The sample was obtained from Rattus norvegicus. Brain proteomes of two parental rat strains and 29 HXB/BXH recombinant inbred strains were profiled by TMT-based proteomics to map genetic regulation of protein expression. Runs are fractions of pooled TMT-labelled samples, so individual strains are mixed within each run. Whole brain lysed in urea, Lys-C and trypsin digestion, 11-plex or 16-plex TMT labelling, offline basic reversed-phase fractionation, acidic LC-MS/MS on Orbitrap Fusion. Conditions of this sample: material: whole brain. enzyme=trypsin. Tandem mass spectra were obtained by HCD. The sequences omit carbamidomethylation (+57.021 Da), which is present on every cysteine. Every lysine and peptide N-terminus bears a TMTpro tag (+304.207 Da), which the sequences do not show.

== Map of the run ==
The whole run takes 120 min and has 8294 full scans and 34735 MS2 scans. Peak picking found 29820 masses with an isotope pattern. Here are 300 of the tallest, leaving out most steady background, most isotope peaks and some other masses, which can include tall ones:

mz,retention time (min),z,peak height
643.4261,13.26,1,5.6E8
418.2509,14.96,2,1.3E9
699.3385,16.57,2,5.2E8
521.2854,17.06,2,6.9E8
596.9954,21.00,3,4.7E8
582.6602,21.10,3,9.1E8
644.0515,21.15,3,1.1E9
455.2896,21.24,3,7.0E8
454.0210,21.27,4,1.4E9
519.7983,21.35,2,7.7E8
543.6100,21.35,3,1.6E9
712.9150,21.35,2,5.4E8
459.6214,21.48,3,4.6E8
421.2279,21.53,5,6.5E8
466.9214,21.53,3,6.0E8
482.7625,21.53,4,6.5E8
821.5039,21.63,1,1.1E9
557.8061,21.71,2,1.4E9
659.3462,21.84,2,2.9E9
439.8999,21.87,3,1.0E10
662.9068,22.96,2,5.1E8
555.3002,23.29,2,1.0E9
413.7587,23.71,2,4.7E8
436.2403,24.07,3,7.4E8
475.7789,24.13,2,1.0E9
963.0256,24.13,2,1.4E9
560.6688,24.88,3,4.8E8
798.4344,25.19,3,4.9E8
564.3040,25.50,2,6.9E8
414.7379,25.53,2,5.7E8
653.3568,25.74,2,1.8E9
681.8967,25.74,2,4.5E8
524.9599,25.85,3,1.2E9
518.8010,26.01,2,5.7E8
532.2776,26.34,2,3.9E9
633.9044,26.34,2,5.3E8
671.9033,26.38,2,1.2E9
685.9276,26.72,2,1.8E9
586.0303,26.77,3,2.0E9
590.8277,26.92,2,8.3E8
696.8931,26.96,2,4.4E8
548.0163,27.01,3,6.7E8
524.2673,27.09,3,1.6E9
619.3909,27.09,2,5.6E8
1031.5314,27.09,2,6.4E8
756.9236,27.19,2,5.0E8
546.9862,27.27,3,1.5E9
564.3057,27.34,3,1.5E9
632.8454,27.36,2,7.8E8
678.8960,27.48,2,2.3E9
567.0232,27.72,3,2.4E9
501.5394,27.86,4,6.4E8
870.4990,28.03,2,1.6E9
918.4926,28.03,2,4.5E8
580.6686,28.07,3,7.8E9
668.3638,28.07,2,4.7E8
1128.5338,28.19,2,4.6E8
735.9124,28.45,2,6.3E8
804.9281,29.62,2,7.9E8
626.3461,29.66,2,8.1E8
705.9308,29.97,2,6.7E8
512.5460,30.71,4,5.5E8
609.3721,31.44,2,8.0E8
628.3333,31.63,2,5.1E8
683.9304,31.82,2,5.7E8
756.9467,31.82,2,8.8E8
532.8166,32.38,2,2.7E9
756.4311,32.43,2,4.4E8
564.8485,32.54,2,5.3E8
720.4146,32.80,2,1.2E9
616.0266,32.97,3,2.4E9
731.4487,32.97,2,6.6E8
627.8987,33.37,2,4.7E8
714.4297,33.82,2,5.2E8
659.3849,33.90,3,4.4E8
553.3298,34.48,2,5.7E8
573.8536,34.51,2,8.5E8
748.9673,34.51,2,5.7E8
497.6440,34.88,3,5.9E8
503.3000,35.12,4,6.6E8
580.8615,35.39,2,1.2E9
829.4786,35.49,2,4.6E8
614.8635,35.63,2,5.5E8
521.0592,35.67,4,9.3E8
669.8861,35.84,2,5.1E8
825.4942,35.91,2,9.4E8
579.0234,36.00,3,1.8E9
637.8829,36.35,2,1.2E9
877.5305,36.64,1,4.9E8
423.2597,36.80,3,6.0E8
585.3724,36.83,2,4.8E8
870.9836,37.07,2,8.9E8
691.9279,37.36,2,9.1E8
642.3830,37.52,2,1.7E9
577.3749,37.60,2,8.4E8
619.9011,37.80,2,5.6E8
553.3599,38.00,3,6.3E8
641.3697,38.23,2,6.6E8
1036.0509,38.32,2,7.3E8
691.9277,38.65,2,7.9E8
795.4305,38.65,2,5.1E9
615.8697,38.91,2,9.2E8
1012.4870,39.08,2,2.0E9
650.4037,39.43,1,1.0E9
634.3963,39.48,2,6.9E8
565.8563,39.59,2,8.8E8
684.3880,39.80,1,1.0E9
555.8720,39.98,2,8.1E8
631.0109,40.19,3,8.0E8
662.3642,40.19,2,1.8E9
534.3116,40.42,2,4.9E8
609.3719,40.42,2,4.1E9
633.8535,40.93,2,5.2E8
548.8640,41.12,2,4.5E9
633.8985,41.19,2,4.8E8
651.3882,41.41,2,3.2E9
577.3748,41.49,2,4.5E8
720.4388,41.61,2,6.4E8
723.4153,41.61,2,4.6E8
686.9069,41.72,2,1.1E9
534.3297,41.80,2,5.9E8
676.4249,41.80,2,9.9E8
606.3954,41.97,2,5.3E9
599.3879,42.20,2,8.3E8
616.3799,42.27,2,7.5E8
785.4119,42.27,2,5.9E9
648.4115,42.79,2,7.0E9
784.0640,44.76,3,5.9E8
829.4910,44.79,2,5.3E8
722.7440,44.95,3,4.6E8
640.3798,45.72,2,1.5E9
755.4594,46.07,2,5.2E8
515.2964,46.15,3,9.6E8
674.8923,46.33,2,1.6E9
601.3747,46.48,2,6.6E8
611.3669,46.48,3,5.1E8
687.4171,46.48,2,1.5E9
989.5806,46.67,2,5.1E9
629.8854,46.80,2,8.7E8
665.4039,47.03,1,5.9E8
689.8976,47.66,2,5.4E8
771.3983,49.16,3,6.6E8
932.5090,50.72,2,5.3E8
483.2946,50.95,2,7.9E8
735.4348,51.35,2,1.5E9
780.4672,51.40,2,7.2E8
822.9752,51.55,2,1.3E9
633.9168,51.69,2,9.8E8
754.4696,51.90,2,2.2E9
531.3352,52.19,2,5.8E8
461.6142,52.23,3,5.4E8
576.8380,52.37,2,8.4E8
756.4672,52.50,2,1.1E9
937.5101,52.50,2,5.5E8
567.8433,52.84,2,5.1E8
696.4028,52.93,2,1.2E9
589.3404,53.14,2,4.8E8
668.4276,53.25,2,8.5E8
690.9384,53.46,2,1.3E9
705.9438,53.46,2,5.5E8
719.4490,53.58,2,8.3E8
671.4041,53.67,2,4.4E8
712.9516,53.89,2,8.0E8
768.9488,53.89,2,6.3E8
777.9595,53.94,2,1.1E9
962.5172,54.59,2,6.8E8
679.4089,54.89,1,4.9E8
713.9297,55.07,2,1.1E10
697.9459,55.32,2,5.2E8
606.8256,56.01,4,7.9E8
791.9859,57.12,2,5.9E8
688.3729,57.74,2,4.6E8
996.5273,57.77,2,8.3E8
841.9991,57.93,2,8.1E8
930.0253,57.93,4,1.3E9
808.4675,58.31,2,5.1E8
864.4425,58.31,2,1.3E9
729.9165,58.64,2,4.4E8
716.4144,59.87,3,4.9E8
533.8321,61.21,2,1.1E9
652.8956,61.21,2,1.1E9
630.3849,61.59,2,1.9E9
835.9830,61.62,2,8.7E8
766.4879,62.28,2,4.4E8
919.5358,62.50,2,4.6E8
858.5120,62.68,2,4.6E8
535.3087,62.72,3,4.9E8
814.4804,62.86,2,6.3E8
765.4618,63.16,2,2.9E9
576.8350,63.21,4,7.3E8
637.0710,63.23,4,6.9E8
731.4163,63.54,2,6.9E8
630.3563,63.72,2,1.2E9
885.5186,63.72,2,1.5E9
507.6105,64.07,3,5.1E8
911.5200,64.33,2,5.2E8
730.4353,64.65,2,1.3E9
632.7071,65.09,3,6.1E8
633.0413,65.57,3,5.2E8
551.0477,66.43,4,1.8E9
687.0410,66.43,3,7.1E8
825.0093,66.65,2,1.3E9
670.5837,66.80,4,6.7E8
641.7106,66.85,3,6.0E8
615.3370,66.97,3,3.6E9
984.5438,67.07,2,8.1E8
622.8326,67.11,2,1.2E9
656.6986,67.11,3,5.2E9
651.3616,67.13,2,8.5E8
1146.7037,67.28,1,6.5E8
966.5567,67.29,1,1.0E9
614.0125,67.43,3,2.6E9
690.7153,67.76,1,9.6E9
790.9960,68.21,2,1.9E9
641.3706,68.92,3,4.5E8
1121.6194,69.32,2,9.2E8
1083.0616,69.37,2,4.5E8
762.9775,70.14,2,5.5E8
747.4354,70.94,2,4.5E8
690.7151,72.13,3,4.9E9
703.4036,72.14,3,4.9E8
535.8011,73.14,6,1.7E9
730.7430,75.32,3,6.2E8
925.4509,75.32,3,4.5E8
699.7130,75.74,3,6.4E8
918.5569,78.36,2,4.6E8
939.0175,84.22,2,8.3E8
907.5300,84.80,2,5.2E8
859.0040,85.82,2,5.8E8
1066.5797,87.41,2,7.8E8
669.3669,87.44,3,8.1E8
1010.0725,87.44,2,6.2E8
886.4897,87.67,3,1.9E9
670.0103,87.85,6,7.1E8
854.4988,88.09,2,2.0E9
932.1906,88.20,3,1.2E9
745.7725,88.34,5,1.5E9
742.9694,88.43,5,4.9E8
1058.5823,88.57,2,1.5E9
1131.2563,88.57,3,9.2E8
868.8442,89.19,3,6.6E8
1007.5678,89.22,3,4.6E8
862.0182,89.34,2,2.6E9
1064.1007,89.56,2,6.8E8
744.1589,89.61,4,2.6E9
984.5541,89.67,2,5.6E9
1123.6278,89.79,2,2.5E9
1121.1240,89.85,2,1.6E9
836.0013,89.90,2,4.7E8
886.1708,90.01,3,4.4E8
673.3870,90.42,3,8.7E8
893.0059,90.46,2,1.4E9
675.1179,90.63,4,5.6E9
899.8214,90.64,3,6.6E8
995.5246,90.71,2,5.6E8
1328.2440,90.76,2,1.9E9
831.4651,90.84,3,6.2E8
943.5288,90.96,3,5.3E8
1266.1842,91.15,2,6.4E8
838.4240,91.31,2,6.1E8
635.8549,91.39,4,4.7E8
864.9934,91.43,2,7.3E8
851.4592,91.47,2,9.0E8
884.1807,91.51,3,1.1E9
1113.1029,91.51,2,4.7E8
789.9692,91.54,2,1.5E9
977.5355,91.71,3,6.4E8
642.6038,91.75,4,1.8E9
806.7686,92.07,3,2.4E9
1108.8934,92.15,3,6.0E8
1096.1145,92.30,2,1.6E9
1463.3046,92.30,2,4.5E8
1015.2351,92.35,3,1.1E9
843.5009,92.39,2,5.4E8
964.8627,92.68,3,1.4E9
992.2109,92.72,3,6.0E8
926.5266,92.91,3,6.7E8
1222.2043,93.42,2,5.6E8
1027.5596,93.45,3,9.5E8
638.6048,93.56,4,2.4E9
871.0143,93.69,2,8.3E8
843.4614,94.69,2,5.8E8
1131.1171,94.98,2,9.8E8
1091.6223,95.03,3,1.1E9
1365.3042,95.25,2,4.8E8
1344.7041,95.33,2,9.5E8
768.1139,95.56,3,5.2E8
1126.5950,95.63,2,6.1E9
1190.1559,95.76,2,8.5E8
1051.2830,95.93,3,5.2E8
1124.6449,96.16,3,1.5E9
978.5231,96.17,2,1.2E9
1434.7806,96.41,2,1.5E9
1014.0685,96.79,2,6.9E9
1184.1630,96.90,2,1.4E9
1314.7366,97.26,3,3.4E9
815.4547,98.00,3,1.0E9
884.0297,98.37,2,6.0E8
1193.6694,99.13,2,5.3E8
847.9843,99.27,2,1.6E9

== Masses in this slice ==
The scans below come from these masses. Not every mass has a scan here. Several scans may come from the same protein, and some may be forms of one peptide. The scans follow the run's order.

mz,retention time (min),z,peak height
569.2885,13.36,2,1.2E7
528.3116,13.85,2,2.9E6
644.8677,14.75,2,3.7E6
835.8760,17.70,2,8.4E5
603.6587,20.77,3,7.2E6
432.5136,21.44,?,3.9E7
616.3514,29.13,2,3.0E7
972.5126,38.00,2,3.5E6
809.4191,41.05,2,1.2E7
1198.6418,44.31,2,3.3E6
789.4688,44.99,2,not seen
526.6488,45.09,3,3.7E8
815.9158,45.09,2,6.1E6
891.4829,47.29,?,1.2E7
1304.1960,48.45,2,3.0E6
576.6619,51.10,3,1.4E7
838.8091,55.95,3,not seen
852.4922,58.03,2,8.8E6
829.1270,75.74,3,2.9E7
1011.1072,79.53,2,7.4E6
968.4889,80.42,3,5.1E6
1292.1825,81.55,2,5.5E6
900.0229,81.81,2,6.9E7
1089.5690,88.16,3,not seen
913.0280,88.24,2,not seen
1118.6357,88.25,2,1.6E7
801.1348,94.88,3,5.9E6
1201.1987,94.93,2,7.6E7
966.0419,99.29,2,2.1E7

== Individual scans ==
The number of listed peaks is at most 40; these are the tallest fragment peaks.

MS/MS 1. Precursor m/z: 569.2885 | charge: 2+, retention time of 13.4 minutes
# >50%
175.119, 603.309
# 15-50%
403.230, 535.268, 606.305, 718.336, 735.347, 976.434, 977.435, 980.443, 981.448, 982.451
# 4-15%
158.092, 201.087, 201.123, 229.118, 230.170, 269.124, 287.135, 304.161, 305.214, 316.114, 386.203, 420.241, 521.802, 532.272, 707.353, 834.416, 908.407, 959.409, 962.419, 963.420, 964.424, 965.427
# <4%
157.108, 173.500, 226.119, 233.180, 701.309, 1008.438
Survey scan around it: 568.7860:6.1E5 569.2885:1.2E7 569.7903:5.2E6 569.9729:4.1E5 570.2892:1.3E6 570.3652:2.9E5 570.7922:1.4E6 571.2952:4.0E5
Proposed sequence: DDAEVER [secure]
From: SWI/SNF-related matrix-associated actin-dependent regulator of chromatin a2 (Smarca2, Q6DUH4) (or a close relative)
Matched peaks: 157.108 (y1-H2O) | 158.092 (y1-NH3) | 175.119 (y1) | 201.087 (int AE) | 201.123 (int EV-CO) | 229.118 (int EV) | 287.135 (y2-NH3) | 304.161 (y2) | 305.214 (cleaved tag) | 316.114 (int DAE) | 386.203 (y3-NH3) | 403.230 (y3) | 420.241 (b1) | 532.272 (y4) | 535.268 (b2) | 603.309 (y5) | 606.305 (b3) | 701.309 (y6-NH3) | 707.353 (a4) | 718.336 (y6) | 735.347 (b4) | 834.416 (b5)

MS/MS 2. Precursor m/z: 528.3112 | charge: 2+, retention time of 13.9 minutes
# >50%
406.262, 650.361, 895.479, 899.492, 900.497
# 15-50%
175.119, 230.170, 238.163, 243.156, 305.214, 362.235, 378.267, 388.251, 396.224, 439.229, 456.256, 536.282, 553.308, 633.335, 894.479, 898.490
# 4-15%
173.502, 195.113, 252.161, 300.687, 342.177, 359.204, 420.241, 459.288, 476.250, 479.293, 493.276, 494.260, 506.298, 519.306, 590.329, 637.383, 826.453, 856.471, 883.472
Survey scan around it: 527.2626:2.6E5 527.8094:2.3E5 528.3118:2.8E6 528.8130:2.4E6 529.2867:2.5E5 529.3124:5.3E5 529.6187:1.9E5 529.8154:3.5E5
Proposed sequence: TPPPPSR [probable]
From: Kinase suppressor of ras 1 (Ksr1, A0A8I6AAT0)
Matched peaks: 175.119 (y1) | 195.113 (int PP) | 305.214 (cleaved tag) | 342.177 (y3-NH3) | 359.204 (y3) | 378.267 (a1) | 406.262 (b1) | 439.229 (y4-NH3) | 456.256 (y4) | 476.250 (int PPPPS) | 519.306 (precursor-H2O^2) | 536.282 (y5-NH3) | 553.308 (y5) | 633.335 (y6-NH3) | 650.361 (y6)

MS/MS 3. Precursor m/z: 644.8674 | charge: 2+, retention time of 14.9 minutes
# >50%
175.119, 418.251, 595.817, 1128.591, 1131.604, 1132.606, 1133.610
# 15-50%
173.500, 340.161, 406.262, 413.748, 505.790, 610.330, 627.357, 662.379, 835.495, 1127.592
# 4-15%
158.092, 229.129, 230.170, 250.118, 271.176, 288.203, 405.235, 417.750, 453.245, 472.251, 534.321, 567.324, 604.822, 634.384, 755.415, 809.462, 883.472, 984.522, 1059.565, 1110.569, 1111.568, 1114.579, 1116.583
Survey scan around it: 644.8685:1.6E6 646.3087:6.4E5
Proposed sequence: TQQPGGQLR [secure]
From: WAS/WASL-interacting protein family member 3 (Wipf3, Q9Z0G8)
Matched peaks: 158.092 (y1-NH3) | 175.119 (y1) | 271.176 (y2-NH3) | 288.203 (y2) | 340.161 (int QPGG) | 406.262 (b1) | 453.245 (int PGGQL) | 534.321 (b2) | 610.330 (y6-NH3) | 627.357 (y6) | 634.384 (a3) | 662.379 (b3) | 755.415 (y7) | 883.472 (y8)

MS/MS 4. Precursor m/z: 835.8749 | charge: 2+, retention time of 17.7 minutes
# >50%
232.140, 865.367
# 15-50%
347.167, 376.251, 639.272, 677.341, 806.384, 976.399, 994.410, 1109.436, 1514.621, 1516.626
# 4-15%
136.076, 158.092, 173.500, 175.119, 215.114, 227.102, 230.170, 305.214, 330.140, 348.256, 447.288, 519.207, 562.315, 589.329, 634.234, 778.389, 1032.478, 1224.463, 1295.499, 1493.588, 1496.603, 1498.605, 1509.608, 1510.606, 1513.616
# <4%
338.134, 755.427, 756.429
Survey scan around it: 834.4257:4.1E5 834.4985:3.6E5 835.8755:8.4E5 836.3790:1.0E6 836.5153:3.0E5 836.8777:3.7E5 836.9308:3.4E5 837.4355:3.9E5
Proposed sequence: AADDEPEYEDGR [secure]
From: DNA (cytosine-5)-methyltransferase 3A (Dnmt3a, Q1LZ53)
Matched peaks: 136.076 (Y immonium) | 158.092 (y1-NH3) | 175.119 (y1) | 215.114 (y2-NH3) | 227.102 (int EP) | 232.140 (y2) | 305.214 (cleaved tag) | 330.140 (y3-NH3) | 347.167 (y3) | 348.256 (a1) | 376.251 (b1) | 447.288 (b2) | 519.207 (int EPEY) | 562.315 (b3) | 634.234 (int PEYED) | 639.272 (y5) | 677.341 (b4) | 778.389 (a5) | 806.384 (b5) | 865.367 (y7) | 976.399 (y8-H2O) | 994.410 (y8) | 1032.478 (b7) | 1109.436 (y9) | 1224.463 (y10) | 1295.499 (y11)

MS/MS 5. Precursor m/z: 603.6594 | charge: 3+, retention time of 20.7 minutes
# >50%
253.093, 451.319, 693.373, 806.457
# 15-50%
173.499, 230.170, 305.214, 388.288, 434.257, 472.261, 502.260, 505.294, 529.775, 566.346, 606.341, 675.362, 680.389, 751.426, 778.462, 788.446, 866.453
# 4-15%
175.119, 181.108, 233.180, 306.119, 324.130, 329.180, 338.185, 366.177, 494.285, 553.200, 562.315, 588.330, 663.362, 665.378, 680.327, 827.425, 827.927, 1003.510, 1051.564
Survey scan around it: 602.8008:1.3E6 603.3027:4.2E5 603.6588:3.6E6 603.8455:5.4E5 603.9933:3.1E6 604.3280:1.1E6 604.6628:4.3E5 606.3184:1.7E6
Proposed sequence: EATSLHDANDK [secure]
From: Liprin-alpha-3 (Ppfia3, Q91Z79)
Matched peaks: 253.093 (int HD) | 305.214 (cleaved tag) | 324.130 (int HDA) | 338.185 (int SLH) | 366.177 (int LHD) | 434.257 (b1) | 451.319 (y1) | 472.261 (b6^2) | 502.260 (y6^2) | 505.294 (b2) | 529.775 (b7^2) | 566.346 (y2) | 588.330 (b3-H2O) | 606.341 (b3) | 663.362 (y3-NH3) | 665.378 (a4) | 675.362 (b4-H2O) | 680.389 (y3) | 693.373 (b4) | 751.426 (y4) | 778.462 (a5) | 788.446 (b5-H2O) | 806.457 (b5) | 866.453 (y5) | 1003.510 (y6)

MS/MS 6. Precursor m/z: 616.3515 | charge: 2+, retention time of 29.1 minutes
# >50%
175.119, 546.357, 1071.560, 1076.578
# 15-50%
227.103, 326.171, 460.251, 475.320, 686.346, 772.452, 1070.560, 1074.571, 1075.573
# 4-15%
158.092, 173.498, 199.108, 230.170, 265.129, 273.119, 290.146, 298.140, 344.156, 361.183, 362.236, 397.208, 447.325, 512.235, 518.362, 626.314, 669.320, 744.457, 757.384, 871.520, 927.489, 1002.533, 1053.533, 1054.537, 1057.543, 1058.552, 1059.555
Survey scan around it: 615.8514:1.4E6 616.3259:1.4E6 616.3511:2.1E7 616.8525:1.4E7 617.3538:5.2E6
Proposed sequence: GLAPEVADR [secure]
From: Histidine--tRNA ligase, cytoplasmic (Hars1, Q4QQV4)
Matched peaks: 158.092 (y1-NH3) | 175.119 (y1) | 199.108 (int PE-CO) | 227.103 (int PE) | 273.119 (y2-NH3) | 290.146 (y2) | 298.140 (int APE) | 326.171 (int PEV) | 344.156 (y3-NH3) | 361.183 (y3) | 362.236 (b1) | 397.208 (int APEV) | 447.325 (a2) | 460.251 (y4) | 475.320 (b2) | 512.235 (int PEVAD) | 518.362 (a3) | 546.357 (b3) | 669.320 (y6-NH3) | 686.346 (y6) | 744.457 (a5) | 757.384 (y7) | 772.452 (b5) | 871.520 (b6)

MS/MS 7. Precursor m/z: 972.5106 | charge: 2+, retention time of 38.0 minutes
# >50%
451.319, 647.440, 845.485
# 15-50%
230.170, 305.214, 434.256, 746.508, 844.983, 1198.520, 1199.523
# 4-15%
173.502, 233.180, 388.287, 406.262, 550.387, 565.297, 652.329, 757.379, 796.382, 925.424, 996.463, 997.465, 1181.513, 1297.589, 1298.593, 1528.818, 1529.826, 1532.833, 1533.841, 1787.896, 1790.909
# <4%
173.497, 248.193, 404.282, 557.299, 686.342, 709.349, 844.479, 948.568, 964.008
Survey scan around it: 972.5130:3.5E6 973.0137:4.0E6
Proposed sequence: EMSGSEASDVPVK [secure]
From: Complement C4 (C4, P08649)
Matched peaks: 305.214 (cleaved tag) | 406.262 (a1) | 434.256 (b1) | 451.319 (y1) | 550.387 (y2) | 565.297 (b2) | 647.440 (y3) | 652.329 (b3) | 709.349 (b4) | 746.508 (y4) | 796.382 (b5) | 925.424 (b6) | 948.568 (y6) | 964.008 (precursor-NH3^2) | 996.463 (b7) | 997.465 (b7 M+1) | 1198.520 (b9) | 1199.523 (b9 M+1) | 1297.589 (b10) | 1298.593 (b10 M+1)

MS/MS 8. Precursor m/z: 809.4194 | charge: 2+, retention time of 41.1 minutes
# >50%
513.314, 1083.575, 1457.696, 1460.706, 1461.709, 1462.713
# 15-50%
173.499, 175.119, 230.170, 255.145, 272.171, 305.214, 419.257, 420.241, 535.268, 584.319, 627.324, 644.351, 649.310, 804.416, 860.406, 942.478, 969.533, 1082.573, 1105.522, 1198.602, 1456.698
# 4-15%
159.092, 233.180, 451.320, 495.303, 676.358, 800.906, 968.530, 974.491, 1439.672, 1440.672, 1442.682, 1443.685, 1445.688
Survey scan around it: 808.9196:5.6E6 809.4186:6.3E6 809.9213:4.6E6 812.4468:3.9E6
Proposed sequence: NQEQWDQLPR [secure]
From: Ubiquitin conjugation factor E4 (Ube4b, A0A8I6GAW9)
Matched peaks: 159.092 (W immonium) | 175.119 (y1) | 255.145 (y2-NH3) | 272.171 (y2) | 305.214 (cleaved tag) | 419.257 (b1) | 495.303 (y4-H2O) | 513.314 (y4) | 676.358 (b3) | 800.906 (precursor-NH3^2) | 804.416 (b4) | 942.478 (y7) | 1105.522 (b6)

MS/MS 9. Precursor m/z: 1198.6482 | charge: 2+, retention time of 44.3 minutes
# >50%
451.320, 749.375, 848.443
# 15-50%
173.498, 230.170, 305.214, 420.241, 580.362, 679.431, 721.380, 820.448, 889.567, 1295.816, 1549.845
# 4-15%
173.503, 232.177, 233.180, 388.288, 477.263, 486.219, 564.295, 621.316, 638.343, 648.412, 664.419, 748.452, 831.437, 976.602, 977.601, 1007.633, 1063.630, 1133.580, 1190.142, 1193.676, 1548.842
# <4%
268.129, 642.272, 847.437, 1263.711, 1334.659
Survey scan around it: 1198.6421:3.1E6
Proposed sequence: DGSGQVPSTAESSPIVEK [secure]
From: Chloride channel CLIC-like protein 1 (Clcc1, Q9WU61)
Matched peaks: 305.214 (cleaved tag) | 420.241 (b1) | 451.320 (y1) | 477.263 (b2) | 486.219 (int PSTAE) | 564.295 (b3) | 580.362 (y2) | 621.316 (b4) | 679.431 (y3) | 721.380 (a5) | 749.375 (b5) | 820.448 (a6) | 848.443 (b6) | 889.567 (y5) | 976.602 (y6) | 1063.630 (y7) | 1133.580 (b9) | 1263.711 (y9) | 1548.842 (y12) | 1549.845 (y12 M+1)

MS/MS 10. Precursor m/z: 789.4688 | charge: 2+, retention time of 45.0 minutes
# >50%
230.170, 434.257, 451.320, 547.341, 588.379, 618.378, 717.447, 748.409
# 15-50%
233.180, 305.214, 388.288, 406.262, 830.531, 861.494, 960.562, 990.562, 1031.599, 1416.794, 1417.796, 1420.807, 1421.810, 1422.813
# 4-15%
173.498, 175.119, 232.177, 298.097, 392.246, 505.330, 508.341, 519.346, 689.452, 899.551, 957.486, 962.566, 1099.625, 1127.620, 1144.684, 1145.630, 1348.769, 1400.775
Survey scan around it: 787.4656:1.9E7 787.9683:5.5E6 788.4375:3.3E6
Proposed sequence: EIAVLCHK [secure]
From: Amphiphysin (Amph, O08838)
Matched peaks: 298.097 (int CH) | 305.214 (cleaved tag) | 406.262 (a1) | 434.257 (b1) | 451.320 (y1) | 519.346 (a2) | 547.341 (b2) | 588.379 (y2) | 618.378 (b3) | 689.452 (a4) | 717.447 (b4) | 748.409 (y3) | 830.531 (b5) | 861.494 (y4) | 960.562 (y5) | 962.566 (a6) | 990.562 (b6) | 1031.599 (y6) | 1099.625 (a7) | 1127.620 (b7) | 1144.684 (y7)

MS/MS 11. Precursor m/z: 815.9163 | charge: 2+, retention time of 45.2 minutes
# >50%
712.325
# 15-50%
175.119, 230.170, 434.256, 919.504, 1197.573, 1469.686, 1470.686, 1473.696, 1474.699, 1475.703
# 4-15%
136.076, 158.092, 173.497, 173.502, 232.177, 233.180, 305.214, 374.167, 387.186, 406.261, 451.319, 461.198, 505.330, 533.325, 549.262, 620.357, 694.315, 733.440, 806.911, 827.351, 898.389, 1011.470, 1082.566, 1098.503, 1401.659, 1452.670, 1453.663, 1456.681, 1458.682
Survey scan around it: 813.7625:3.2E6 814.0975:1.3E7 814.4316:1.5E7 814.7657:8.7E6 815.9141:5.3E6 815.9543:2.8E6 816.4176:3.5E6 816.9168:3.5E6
Proposed sequence: EVSLADYASSER [secure]
From: 85/88 kDa calcium-independent phospholipase A2 (Pla2g6, P97570)
Matched peaks: 136.076 (Y immonium) | 158.092 (y1-NH3) | 175.119 (y1) | 305.214 (cleaved tag) | 374.167 (y3-NH3) | 387.186 (int SLAD) | 406.261 (a1) | 434.256 (b1) | 461.198 (y4-NH3) | 505.330 (a2) | 533.325 (b2) | 549.262 (y5) | 620.357 (b3) | 694.315 (y6-H2O) | 712.325 (y6) | 733.440 (b4) | 806.911 (precursor-H2O^2) | 827.351 (y7) | 898.389 (y8) | 919.504 (b6) | 1011.470 (y9) | 1082.566 (b7) | 1098.503 (y10) | 1197.573 (y11)

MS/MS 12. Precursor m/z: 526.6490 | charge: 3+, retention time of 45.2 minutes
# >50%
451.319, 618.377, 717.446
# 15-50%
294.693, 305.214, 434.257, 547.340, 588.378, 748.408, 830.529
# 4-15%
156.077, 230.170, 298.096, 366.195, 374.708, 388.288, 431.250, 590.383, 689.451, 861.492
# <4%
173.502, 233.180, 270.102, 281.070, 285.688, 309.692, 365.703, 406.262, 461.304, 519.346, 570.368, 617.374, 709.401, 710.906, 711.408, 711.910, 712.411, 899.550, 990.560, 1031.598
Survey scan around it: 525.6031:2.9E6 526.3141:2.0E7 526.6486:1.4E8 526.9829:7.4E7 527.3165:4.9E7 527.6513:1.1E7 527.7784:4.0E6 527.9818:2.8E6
Same neutral mass as scan 10, in a different charge state and at about the same time. Recurring here: that scan's b4, b5, b6, y1, y2, y3, y4 and y6.
Proposed sequence: EIAVLCHK [secure]
From: Amphiphysin (Amph, O08838)
Matched peaks: 270.102 (int CH-CO) | 294.693 (y2^2) | 298.096 (int CH) | 305.214 (cleaved tag) | 366.195 (y3-NH3^2) | 374.708 (y3^2) | 406.262 (a1) | 431.250 (y4^2) | 434.257 (b1) | 451.319 (y1) | 519.346 (a2) | 547.340 (b2) | 570.368 (y2-H2O) | 588.378 (y2) | 590.383 (a3) | 618.377 (b3) | 689.451 (a4) | 717.446 (b4) | 748.408 (y3) | 830.529 (b5) | 861.492 (y4) | 990.560 (b6) | 1031.598 (y6)

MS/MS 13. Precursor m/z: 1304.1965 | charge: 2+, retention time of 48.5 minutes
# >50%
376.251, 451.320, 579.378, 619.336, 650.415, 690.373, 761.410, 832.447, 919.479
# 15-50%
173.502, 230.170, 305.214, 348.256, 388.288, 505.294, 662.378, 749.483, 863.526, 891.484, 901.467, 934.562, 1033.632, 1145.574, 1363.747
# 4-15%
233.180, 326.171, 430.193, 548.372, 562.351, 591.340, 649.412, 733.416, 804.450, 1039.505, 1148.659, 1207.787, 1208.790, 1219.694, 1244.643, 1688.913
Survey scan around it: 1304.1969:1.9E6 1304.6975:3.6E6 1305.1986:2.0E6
Proposed sequence: AENAAASPEVGSADVANVAQK [secure]
From: WASH complex subunit 2 (Washc2, Q80X08)
Matched peaks: 305.214 (cleaved tag) | 326.171 (int PEV) | 348.256 (a1) | 376.251 (b1) | 451.320 (y1) | 505.294 (b2) | 562.351 (y2-NH3) | 579.378 (y2) | 591.340 (a3) | 619.336 (b3) | 650.415 (y3) | 662.378 (a4) | 690.373 (b4) | 733.416 (a5) | 749.483 (y4) | 761.410 (b5) | 804.450 (a6) | 832.447 (b6) | 863.526 (y5) | 891.484 (a7) | 901.467 (b7-H2O) | 919.479 (b7) | 934.562 (y6) | 1033.632 (y7) | 1145.574 (b9) | 1148.659 (y8) | 1219.694 (y9) | 1244.643 (b10) | 1363.747 (y11) | 1688.913 (y14)

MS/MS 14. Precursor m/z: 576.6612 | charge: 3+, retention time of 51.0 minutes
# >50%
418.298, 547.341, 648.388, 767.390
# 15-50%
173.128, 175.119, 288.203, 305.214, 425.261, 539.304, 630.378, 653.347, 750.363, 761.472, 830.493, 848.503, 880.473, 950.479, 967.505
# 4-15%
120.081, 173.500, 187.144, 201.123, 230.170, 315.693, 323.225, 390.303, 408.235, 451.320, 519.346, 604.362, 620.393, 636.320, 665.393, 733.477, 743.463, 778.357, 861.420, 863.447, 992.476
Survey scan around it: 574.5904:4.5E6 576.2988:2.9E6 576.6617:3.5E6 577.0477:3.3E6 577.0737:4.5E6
Proposed sequence: LETLSLNNNHLR [secure]
From: Leucine-rich repeat-containing protein 57 (Lrrc57, Q5FVI3)
Matched peaks: 173.128 (int LS-CO) | 175.119 (y1) | 201.123 (int LS) | 288.203 (y2) | 305.214 (cleaved tag) | 390.303 (a1) | 408.235 (y3-NH3) | 418.298 (b1) | 425.261 (y3) | 519.346 (a2) | 539.304 (y4) | 547.341 (b2) | 620.393 (a3) | 630.378 (b3-H2O) | 636.320 (y5-NH3) | 648.388 (b3) | 653.347 (y5) | 733.477 (a4) | 743.463 (b4-H2O) | 750.363 (y6-NH3) | 761.472 (b4) | 767.390 (y6) | 830.493 (b5-H2O) | 848.503 (b5) | 863.447 (y7-NH3) | 880.473 (y7) | 950.479 (y8-NH3) | 967.505 (y8)

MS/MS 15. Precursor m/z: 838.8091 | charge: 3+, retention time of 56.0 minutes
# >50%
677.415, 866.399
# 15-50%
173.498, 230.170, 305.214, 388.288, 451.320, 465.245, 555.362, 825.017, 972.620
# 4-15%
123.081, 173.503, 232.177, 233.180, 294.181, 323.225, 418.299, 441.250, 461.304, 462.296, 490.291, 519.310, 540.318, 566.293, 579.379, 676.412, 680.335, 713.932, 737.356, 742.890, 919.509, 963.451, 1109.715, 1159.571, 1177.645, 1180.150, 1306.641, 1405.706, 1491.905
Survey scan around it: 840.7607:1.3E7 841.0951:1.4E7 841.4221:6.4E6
Proposed sequence: CTNGEPPVFVKPEK [secure]
From: Metabotropic glutamate receptor 7 (Grm7, P35400)
Matched peaks: 294.181 (int PPV) | 305.214 (cleaved tag) | 441.250 (int PPVF) | 451.320 (y1) | 465.245 (b1) | 540.318 (int PPVFV) | 555.362 (y4^2) | 566.293 (b2) | 677.415 (y3) | 680.335 (b3) | 737.356 (b4) | 825.017 (y9^2) | 866.399 (b5) | 919.509 (b11^2) | 963.451 (b6) | 972.620 (int PPVFVK) | 1109.715 (y4) | 1159.571 (b8) | 1306.641 (b9) | 1405.706 (b10)

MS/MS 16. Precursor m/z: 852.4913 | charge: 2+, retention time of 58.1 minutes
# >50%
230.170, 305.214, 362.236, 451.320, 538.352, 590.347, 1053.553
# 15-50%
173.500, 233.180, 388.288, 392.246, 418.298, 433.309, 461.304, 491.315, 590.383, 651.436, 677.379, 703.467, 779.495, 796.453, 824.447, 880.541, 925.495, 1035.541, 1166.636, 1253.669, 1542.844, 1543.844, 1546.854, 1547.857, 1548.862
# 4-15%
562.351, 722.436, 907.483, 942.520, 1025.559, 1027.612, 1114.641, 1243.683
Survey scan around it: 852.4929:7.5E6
Proposed sequence: GVESFTQISK [secure]
From: Metabotropic glutamate receptor 7 (Grm7, P35400)
Matched peaks: 305.214 (cleaved tag) | 362.236 (b1) | 433.309 (a2) | 451.320 (y1) | 461.304 (b2) | 538.352 (y2) | 562.351 (a3) | 590.347 (b3) | 651.436 (y3) | 677.379 (b4) | 779.495 (y4) | 796.453 (a5) | 824.447 (b5) | 880.541 (y5) | 907.483 (b6-H2O) | 925.495 (b6) | 1025.559 (a7) | 1027.612 (y6) | 1035.541 (b7-H2O) | 1053.553 (b7) | 1114.641 (y7) | 1166.636 (b8) | 1243.683 (y8) | 1253.669 (b9)

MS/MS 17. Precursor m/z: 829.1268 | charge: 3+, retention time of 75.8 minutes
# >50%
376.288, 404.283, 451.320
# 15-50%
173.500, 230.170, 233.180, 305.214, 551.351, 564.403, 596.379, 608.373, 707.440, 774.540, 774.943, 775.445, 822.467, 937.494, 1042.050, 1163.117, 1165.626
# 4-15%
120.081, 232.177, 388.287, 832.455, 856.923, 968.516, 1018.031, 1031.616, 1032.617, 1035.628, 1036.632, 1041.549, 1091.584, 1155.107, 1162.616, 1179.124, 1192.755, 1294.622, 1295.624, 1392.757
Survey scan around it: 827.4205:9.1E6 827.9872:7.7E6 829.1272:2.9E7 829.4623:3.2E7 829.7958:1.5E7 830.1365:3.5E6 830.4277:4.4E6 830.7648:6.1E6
Proposed sequence: VFGVDDNQDFNRPIIK [secure]
From: Centrosomal protein 170 (Cep170, A0A0G2K315)
Matched peaks: 120.081 (F immonium) | 305.214 (cleaved tag) | 376.288 (a1) | 404.283 (b1) | 451.320 (y1) | 551.351 (b2) | 564.403 (y2) | 596.379 (y7^2) | 608.373 (b3) | 707.440 (b4) | 774.540 (y4) | 774.943 (y10^2) | 775.445 (y10^2 M+1) | 822.467 (b5) | 832.455 (y11^2) | 937.494 (b6) | 1018.031 (b15^2) | 1041.549 (y15^2) | 1042.050 (y15^2 M+1) | 1294.622 (b9) | 1295.624 (b9 M+1)

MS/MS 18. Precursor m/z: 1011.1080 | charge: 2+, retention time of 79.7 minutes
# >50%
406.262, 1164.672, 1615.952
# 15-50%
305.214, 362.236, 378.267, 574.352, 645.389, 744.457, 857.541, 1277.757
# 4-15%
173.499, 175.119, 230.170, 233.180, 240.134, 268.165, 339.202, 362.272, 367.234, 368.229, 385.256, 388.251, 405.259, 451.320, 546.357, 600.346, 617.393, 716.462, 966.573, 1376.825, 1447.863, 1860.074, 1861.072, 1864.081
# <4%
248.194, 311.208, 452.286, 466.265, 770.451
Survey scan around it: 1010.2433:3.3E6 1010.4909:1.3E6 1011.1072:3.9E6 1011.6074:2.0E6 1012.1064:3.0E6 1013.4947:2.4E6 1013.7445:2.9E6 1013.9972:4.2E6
Proposed sequence: TPAAVLPTPVAVSQPIR [secure]
From: Afadin (Afdn, O35889)
Matched peaks: 175.119 (y1) | 240.134 (int PAA) | 268.165 (int PVA) | 305.214 (cleaved tag) | 339.202 (int QPI) | 367.234 (int PVAV) | 368.229 (y3-NH3) | 378.267 (a1) | 385.256 (y3) | 406.262 (b1) | 452.286 (int PAAVL) | 466.265 (int PTPVA) | 546.357 (a3) | 574.352 (b3) | 600.346 (y5) | 617.393 (a4) | 645.389 (b4) | 716.462 (a5) | 744.457 (b5) | 770.451 (y7) | 857.541 (b6) | 966.573 (y9) | 1164.672 (y11) | 1277.757 (y12) | 1376.825 (y13) | 1447.863 (y14) | 1615.952 (y16)

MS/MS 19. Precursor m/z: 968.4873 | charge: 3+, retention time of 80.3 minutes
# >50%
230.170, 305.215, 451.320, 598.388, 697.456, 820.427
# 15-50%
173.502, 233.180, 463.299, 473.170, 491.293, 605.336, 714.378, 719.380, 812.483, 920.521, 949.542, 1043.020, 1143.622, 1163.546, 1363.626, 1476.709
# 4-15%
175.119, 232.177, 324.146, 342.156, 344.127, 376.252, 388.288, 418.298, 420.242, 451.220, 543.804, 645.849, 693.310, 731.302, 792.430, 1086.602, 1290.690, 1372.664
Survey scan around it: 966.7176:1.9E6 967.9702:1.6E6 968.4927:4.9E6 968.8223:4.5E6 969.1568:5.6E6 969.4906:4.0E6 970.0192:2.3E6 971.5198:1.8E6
Proposed sequence: WNNTPMDEALHFGHHDVFK [secure]
From: Glutaminase kidney isoform, mitochondrial (Gls, P13264)
Matched peaks: 305.215 (cleaved tag) | 342.156 (int HFG) | 344.127 (int PMD) | 451.320 (y1) | 463.299 (a1) | 473.170 (int PMDE) | 491.293 (b1) | 543.804 (y6^2) | 598.388 (y2) | 605.336 (b2) | 645.849 (y8^2) | 697.456 (y3) | 714.378 (y9^2) | 719.380 (b3) | 792.430 (a4) | 812.483 (y4) | 820.427 (b4) | 949.542 (y5) | 1086.602 (y6) | 1143.622 (y7) | 1163.546 (b7) | 1290.690 (y8) | 1363.626 (b9) | 1476.709 (b10)

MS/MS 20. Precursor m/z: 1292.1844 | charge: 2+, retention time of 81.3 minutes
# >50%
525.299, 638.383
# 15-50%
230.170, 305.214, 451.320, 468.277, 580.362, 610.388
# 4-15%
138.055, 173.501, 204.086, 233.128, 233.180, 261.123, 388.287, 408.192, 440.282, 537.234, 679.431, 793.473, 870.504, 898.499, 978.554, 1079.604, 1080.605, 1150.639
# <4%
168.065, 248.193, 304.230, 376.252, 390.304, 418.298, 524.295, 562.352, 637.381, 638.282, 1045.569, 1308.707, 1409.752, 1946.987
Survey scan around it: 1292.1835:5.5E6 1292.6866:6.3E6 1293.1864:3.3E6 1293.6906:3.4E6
Proposed sequence: YGIPYFETSAATGQNVEK [secure]
From: Ras-related protein Rab-27B (Rab27b, Q99P74)
Matched peaks: 233.128 (int PY-CO) | 261.123 (int PY) | 305.214 (cleaved tag) | 408.192 (int PYF) | 440.282 (a1) | 451.320 (y1) | 468.277 (b1) | 525.299 (b2) | 537.234 (int PYFE) | 562.352 (y2-H2O) | 580.362 (y2) | 610.388 (a3) | 638.282 (int PYFET) | 638.383 (b3) | 679.431 (y3) | 793.473 (y4) | 870.504 (a5) | 898.499 (b5) | 978.554 (y6) | 1045.569 (b6) | 1079.604 (y7) | 1150.639 (y8) | 1308.707 (y10) | 1409.752 (y11)

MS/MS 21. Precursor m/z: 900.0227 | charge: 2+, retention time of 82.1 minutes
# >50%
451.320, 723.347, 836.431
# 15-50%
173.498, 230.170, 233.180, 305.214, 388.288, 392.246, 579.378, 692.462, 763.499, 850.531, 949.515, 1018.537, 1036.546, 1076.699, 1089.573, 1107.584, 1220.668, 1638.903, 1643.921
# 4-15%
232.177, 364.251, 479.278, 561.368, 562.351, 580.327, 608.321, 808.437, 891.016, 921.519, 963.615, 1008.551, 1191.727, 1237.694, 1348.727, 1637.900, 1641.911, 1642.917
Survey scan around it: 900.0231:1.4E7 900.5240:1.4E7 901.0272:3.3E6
Proposed sequence: SSEDLLSALQK [secure]
From: Unconventional myosin-VI (Myo6, A0A8I6ACM8)
Matched peaks: 305.214 (cleaved tag) | 364.251 (a1) | 392.246 (b1) | 451.320 (y1) | 479.278 (b2) | 561.368 (y2-H2O) | 562.351 (y2-NH3) | 579.378 (y2) | 580.327 (a3) | 608.321 (b3) | 692.462 (y3) | 723.347 (b4) | 763.499 (y4) | 808.437 (a5) | 836.431 (b5) | 850.531 (y5) | 891.016 (precursor-H2O^2) | 921.519 (a6) | 949.515 (b6) | 963.615 (y6) | 1008.551 (a7) | 1018.537 (b7-H2O) | 1036.546 (b7) | 1076.699 (y7) | 1089.573 (b8-H2O) | 1107.584 (b8) | 1191.727 (y8) | 1220.668 (b9) | 1348.727 (b10)

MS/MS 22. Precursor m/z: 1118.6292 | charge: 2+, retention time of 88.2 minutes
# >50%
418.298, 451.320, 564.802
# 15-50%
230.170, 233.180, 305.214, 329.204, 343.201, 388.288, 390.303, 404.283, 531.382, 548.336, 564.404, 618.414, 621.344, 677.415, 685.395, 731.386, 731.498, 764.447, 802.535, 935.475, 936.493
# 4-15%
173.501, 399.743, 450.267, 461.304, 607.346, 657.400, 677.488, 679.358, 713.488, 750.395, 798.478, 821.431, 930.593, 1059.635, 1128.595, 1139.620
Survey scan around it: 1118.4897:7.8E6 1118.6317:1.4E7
Proposed sequence: ILSLAQEQIGDSPEK [probable]
From: Complement C4 (C4, P08649)
Matched peaks: 305.214 (cleaved tag) | 390.303 (a1) | 418.298 (b1) | 451.320 (y1) | 531.382 (b2) | 618.414 (b3) | 677.415 (y3) | 713.488 (b4-H2O) | 731.498 (b4) | 764.447 (y4) | 802.535 (b5) | 930.593 (b6) | 936.493 (y6) | 1059.635 (b7)

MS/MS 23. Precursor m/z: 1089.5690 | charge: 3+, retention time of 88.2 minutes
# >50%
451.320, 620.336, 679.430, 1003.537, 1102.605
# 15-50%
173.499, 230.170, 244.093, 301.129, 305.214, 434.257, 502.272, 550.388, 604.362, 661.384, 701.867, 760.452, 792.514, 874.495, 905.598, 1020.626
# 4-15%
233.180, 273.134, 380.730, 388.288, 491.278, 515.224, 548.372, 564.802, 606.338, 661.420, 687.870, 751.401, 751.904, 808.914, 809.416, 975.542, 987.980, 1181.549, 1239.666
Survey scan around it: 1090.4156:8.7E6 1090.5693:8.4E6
Proposed sequence: EGLGVNEVHYVDNQDCIDLIEVK [secure]
From: Unconventional myosin-VI (Myo6, A0A8I6ACM8)
Matched peaks: 244.093 (int NE) | 273.134 (int HY-CO) | 301.129 (int HY) | 305.214 (cleaved tag) | 434.257 (b1) | 451.320 (y1) | 491.278 (b2) | 515.224 (int HYVD) | 550.388 (y2) | 604.362 (b3) | 620.336 (b9^2) | 661.384 (b4) | 661.420 (y3-H2O) | 679.430 (y3) | 701.867 (b10^2) | 751.401 (b11^2) | 751.904 (b11^2 M+1) | 760.452 (b5) | 792.514 (y4) | 808.914 (b12^2) | 809.416 (b12^2 M+1) | 874.495 (b6) | 905.598 (y5) | 975.542 (a7) | 1003.537 (b7) | 1020.626 (y6) | 1102.605 (b8) | 1181.549 (b18^2) | 1239.666 (b9)

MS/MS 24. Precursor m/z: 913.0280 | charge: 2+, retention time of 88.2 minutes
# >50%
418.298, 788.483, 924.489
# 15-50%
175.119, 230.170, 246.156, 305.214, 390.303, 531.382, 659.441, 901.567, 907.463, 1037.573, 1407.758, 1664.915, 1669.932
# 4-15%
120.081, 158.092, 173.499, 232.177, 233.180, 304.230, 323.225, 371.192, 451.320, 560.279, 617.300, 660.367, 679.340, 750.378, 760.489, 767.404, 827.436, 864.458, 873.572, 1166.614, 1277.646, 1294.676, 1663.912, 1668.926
Proposed sequence: ILQELPPLGGGAEAR [secure]
From: LanC-like protein 3 (Lancl3, D3ZG98)
Matched peaks: 158.092 (y1-NH3) | 175.119 (y1) | 246.156 (y2) | 305.214 (cleaved tag) | 371.192 (int LQE) | 390.303 (a1) | 418.298 (b1) | 531.382 (b2) | 560.279 (y6) | 617.300 (y7) | 659.441 (b3) | 760.489 (a4) | 788.483 (b4) | 827.436 (y9) | 873.572 (a5) | 901.567 (b5) | 907.463 (y10-NH3) | 924.489 (y10) | 1037.573 (y11) | 1166.614 (y12) | 1277.646 (y13-NH3) | 1294.676 (y13) | 1407.758 (y14)

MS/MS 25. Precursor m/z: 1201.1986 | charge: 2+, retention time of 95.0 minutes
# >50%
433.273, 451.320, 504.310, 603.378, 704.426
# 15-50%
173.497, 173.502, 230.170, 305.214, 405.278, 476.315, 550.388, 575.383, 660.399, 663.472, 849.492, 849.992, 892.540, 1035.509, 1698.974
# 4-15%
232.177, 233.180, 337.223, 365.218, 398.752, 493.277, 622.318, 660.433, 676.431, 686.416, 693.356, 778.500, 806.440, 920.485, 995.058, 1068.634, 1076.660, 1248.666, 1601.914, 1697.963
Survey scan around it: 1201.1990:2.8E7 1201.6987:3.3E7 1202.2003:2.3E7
Proposed sequence: QAVTPPGLQEAINDLVK [secure]
From: Phosphoacetylglucosamine mutase (Pgm3, A6I1U8)
Matched peaks: 305.214 (cleaved tag) | 365.218 (int PPGL) | 405.278 (a1) | 433.273 (b1) | 451.320 (y1) | 476.315 (a2) | 493.277 (int PPGLQ) | 504.310 (b2) | 550.388 (y2) | 575.383 (a3) | 603.378 (b3) | 622.318 (int PPGLQE) | 663.472 (y3) | 676.431 (a4) | 686.416 (b4-H2O) | 704.426 (b4) | 778.500 (y4) | 849.492 (y13^2) | 849.992 (y13^2 M+1) | 892.540 (y5) | 1068.634 (b8) | 1076.660 (y7) | 1697.963 (y13)

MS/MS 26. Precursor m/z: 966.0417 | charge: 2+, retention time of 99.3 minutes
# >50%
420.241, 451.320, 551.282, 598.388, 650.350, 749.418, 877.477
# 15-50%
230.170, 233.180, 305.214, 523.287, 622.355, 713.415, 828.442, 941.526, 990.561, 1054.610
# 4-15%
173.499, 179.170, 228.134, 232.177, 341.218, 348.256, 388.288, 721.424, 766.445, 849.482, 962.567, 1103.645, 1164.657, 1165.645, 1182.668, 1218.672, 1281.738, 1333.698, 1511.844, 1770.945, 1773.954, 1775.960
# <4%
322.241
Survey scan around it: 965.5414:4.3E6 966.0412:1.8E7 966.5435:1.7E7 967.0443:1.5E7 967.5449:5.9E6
Proposed sequence: DMVVQLIDDFK [secure]
From: non-specific serine/threonine protein kinase (Srpk2, A0A8I6GM61)
Matched peaks: 228.134 (int VQ) | 305.214 (cleaved tag) | 341.218 (int VQL) | 420.241 (b1) | 451.320 (y1) | 523.287 (a2) | 551.282 (b2) | 598.388 (y2) | 622.355 (a3) | 650.350 (b3) | 713.415 (y3) | 721.424 (a4) | 749.418 (b4) | 828.442 (y4) | 849.482 (a5) | 877.477 (b5) | 941.526 (y5) | 962.567 (a6) | 990.561 (b6) | 1054.610 (y6) | 1103.645 (b7) | 1164.657 (y7-H2O) | 1165.645 (y7-NH3) | 1182.668 (y7) | 1218.672 (b8) | 1281.738 (y8) | 1333.698 (b9) | 1511.844 (y10)

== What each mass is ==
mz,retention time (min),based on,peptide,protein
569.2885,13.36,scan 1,DDAEVER,Smarca2 (or a close relative)
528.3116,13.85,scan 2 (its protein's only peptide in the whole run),TPPPPSR,Ksr1 (rests on one peptide)
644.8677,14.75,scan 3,TQQPGGQLR,Wipf3
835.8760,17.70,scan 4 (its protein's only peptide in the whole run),AADDEPEYEDGR,Dnmt3a (rests on one peptide)
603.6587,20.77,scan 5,EATSLHDANDK,Ppfia3
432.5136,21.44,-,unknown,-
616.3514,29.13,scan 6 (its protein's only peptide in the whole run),GLAPEVADR,Hars1 (rests on one peptide)
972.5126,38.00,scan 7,EMSGSEASDVPVK,C4
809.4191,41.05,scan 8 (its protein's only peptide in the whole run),NQEQWDQLPR,Ube4b (rests on one peptide)
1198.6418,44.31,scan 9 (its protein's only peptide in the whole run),DGSGQVPSTAESSPIVEK,Clcc1 (rests on one peptide)
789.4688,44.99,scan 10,EIAVLCHK,Amph
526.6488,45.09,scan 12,EIAVLCHK,Amph
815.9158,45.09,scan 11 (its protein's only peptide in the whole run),EVSLADYASSER,Pla2g6 (rests on one peptide)
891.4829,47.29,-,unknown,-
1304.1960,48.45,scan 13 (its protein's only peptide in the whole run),AENAAASPEVGSADVANVAQK,Washc2 (rests on one peptide)
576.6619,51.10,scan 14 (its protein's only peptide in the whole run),LETLSLNNNHLR,Lrrc57 (rests on one peptide)
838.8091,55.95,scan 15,CTNGEPPVFVKPEK,Grm7
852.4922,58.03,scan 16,GVESFTQISK,Grm7
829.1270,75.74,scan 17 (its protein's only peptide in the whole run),VFGVDDNQDFNRPIIK,Cep170 (rests on one peptide)
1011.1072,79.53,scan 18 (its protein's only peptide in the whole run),TPAAVLPTPVAVSQPIR,Afdn (rests on one peptide)
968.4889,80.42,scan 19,WNNTPMDEALHFGHHDVFK,Gls
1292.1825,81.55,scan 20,YGIPYFETSAATGQNVEK,Rab27b
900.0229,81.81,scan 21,SSEDLLSALQK,Myo6
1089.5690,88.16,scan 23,EGLGVNEVHYVDNQDCIDLIEVK,Myo6
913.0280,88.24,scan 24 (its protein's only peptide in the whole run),ILQELPPLGGGAEAR,Lancl3 (rests on one peptide)
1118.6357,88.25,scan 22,ILSLAQEQIGDSPEK,C4
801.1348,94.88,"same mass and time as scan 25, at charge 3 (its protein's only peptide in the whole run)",QAVTPPGLQEAINDLVK,Pgm3 (rests on one peptide)
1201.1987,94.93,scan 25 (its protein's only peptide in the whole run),QAVTPPGLQEAINDLVK,Pgm3 (rests on one peptide)
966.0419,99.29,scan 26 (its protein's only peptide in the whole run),DMVVQLIDDFK,Srpk2 (rests on one peptide)

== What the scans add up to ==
- Scans 7 and 22: 2 peptides of Complement C4 (C4, P08649). These scans cover residues 390-402 and 1080-1094 of its 1737 residues.
- Scans 15 and 16: 2 peptides of Metabotropic glutamate receptor 7 (Grm7, P35400). These scans cover residues 136-149 and 234-243 of its 915 residues.
- Scans 21 and 23: 2 peptides of Unconventional myosin-VI (Myo6, A0A8I6ACM8). These scans cover residues 499-521 and 905-915 of its 1294 residues.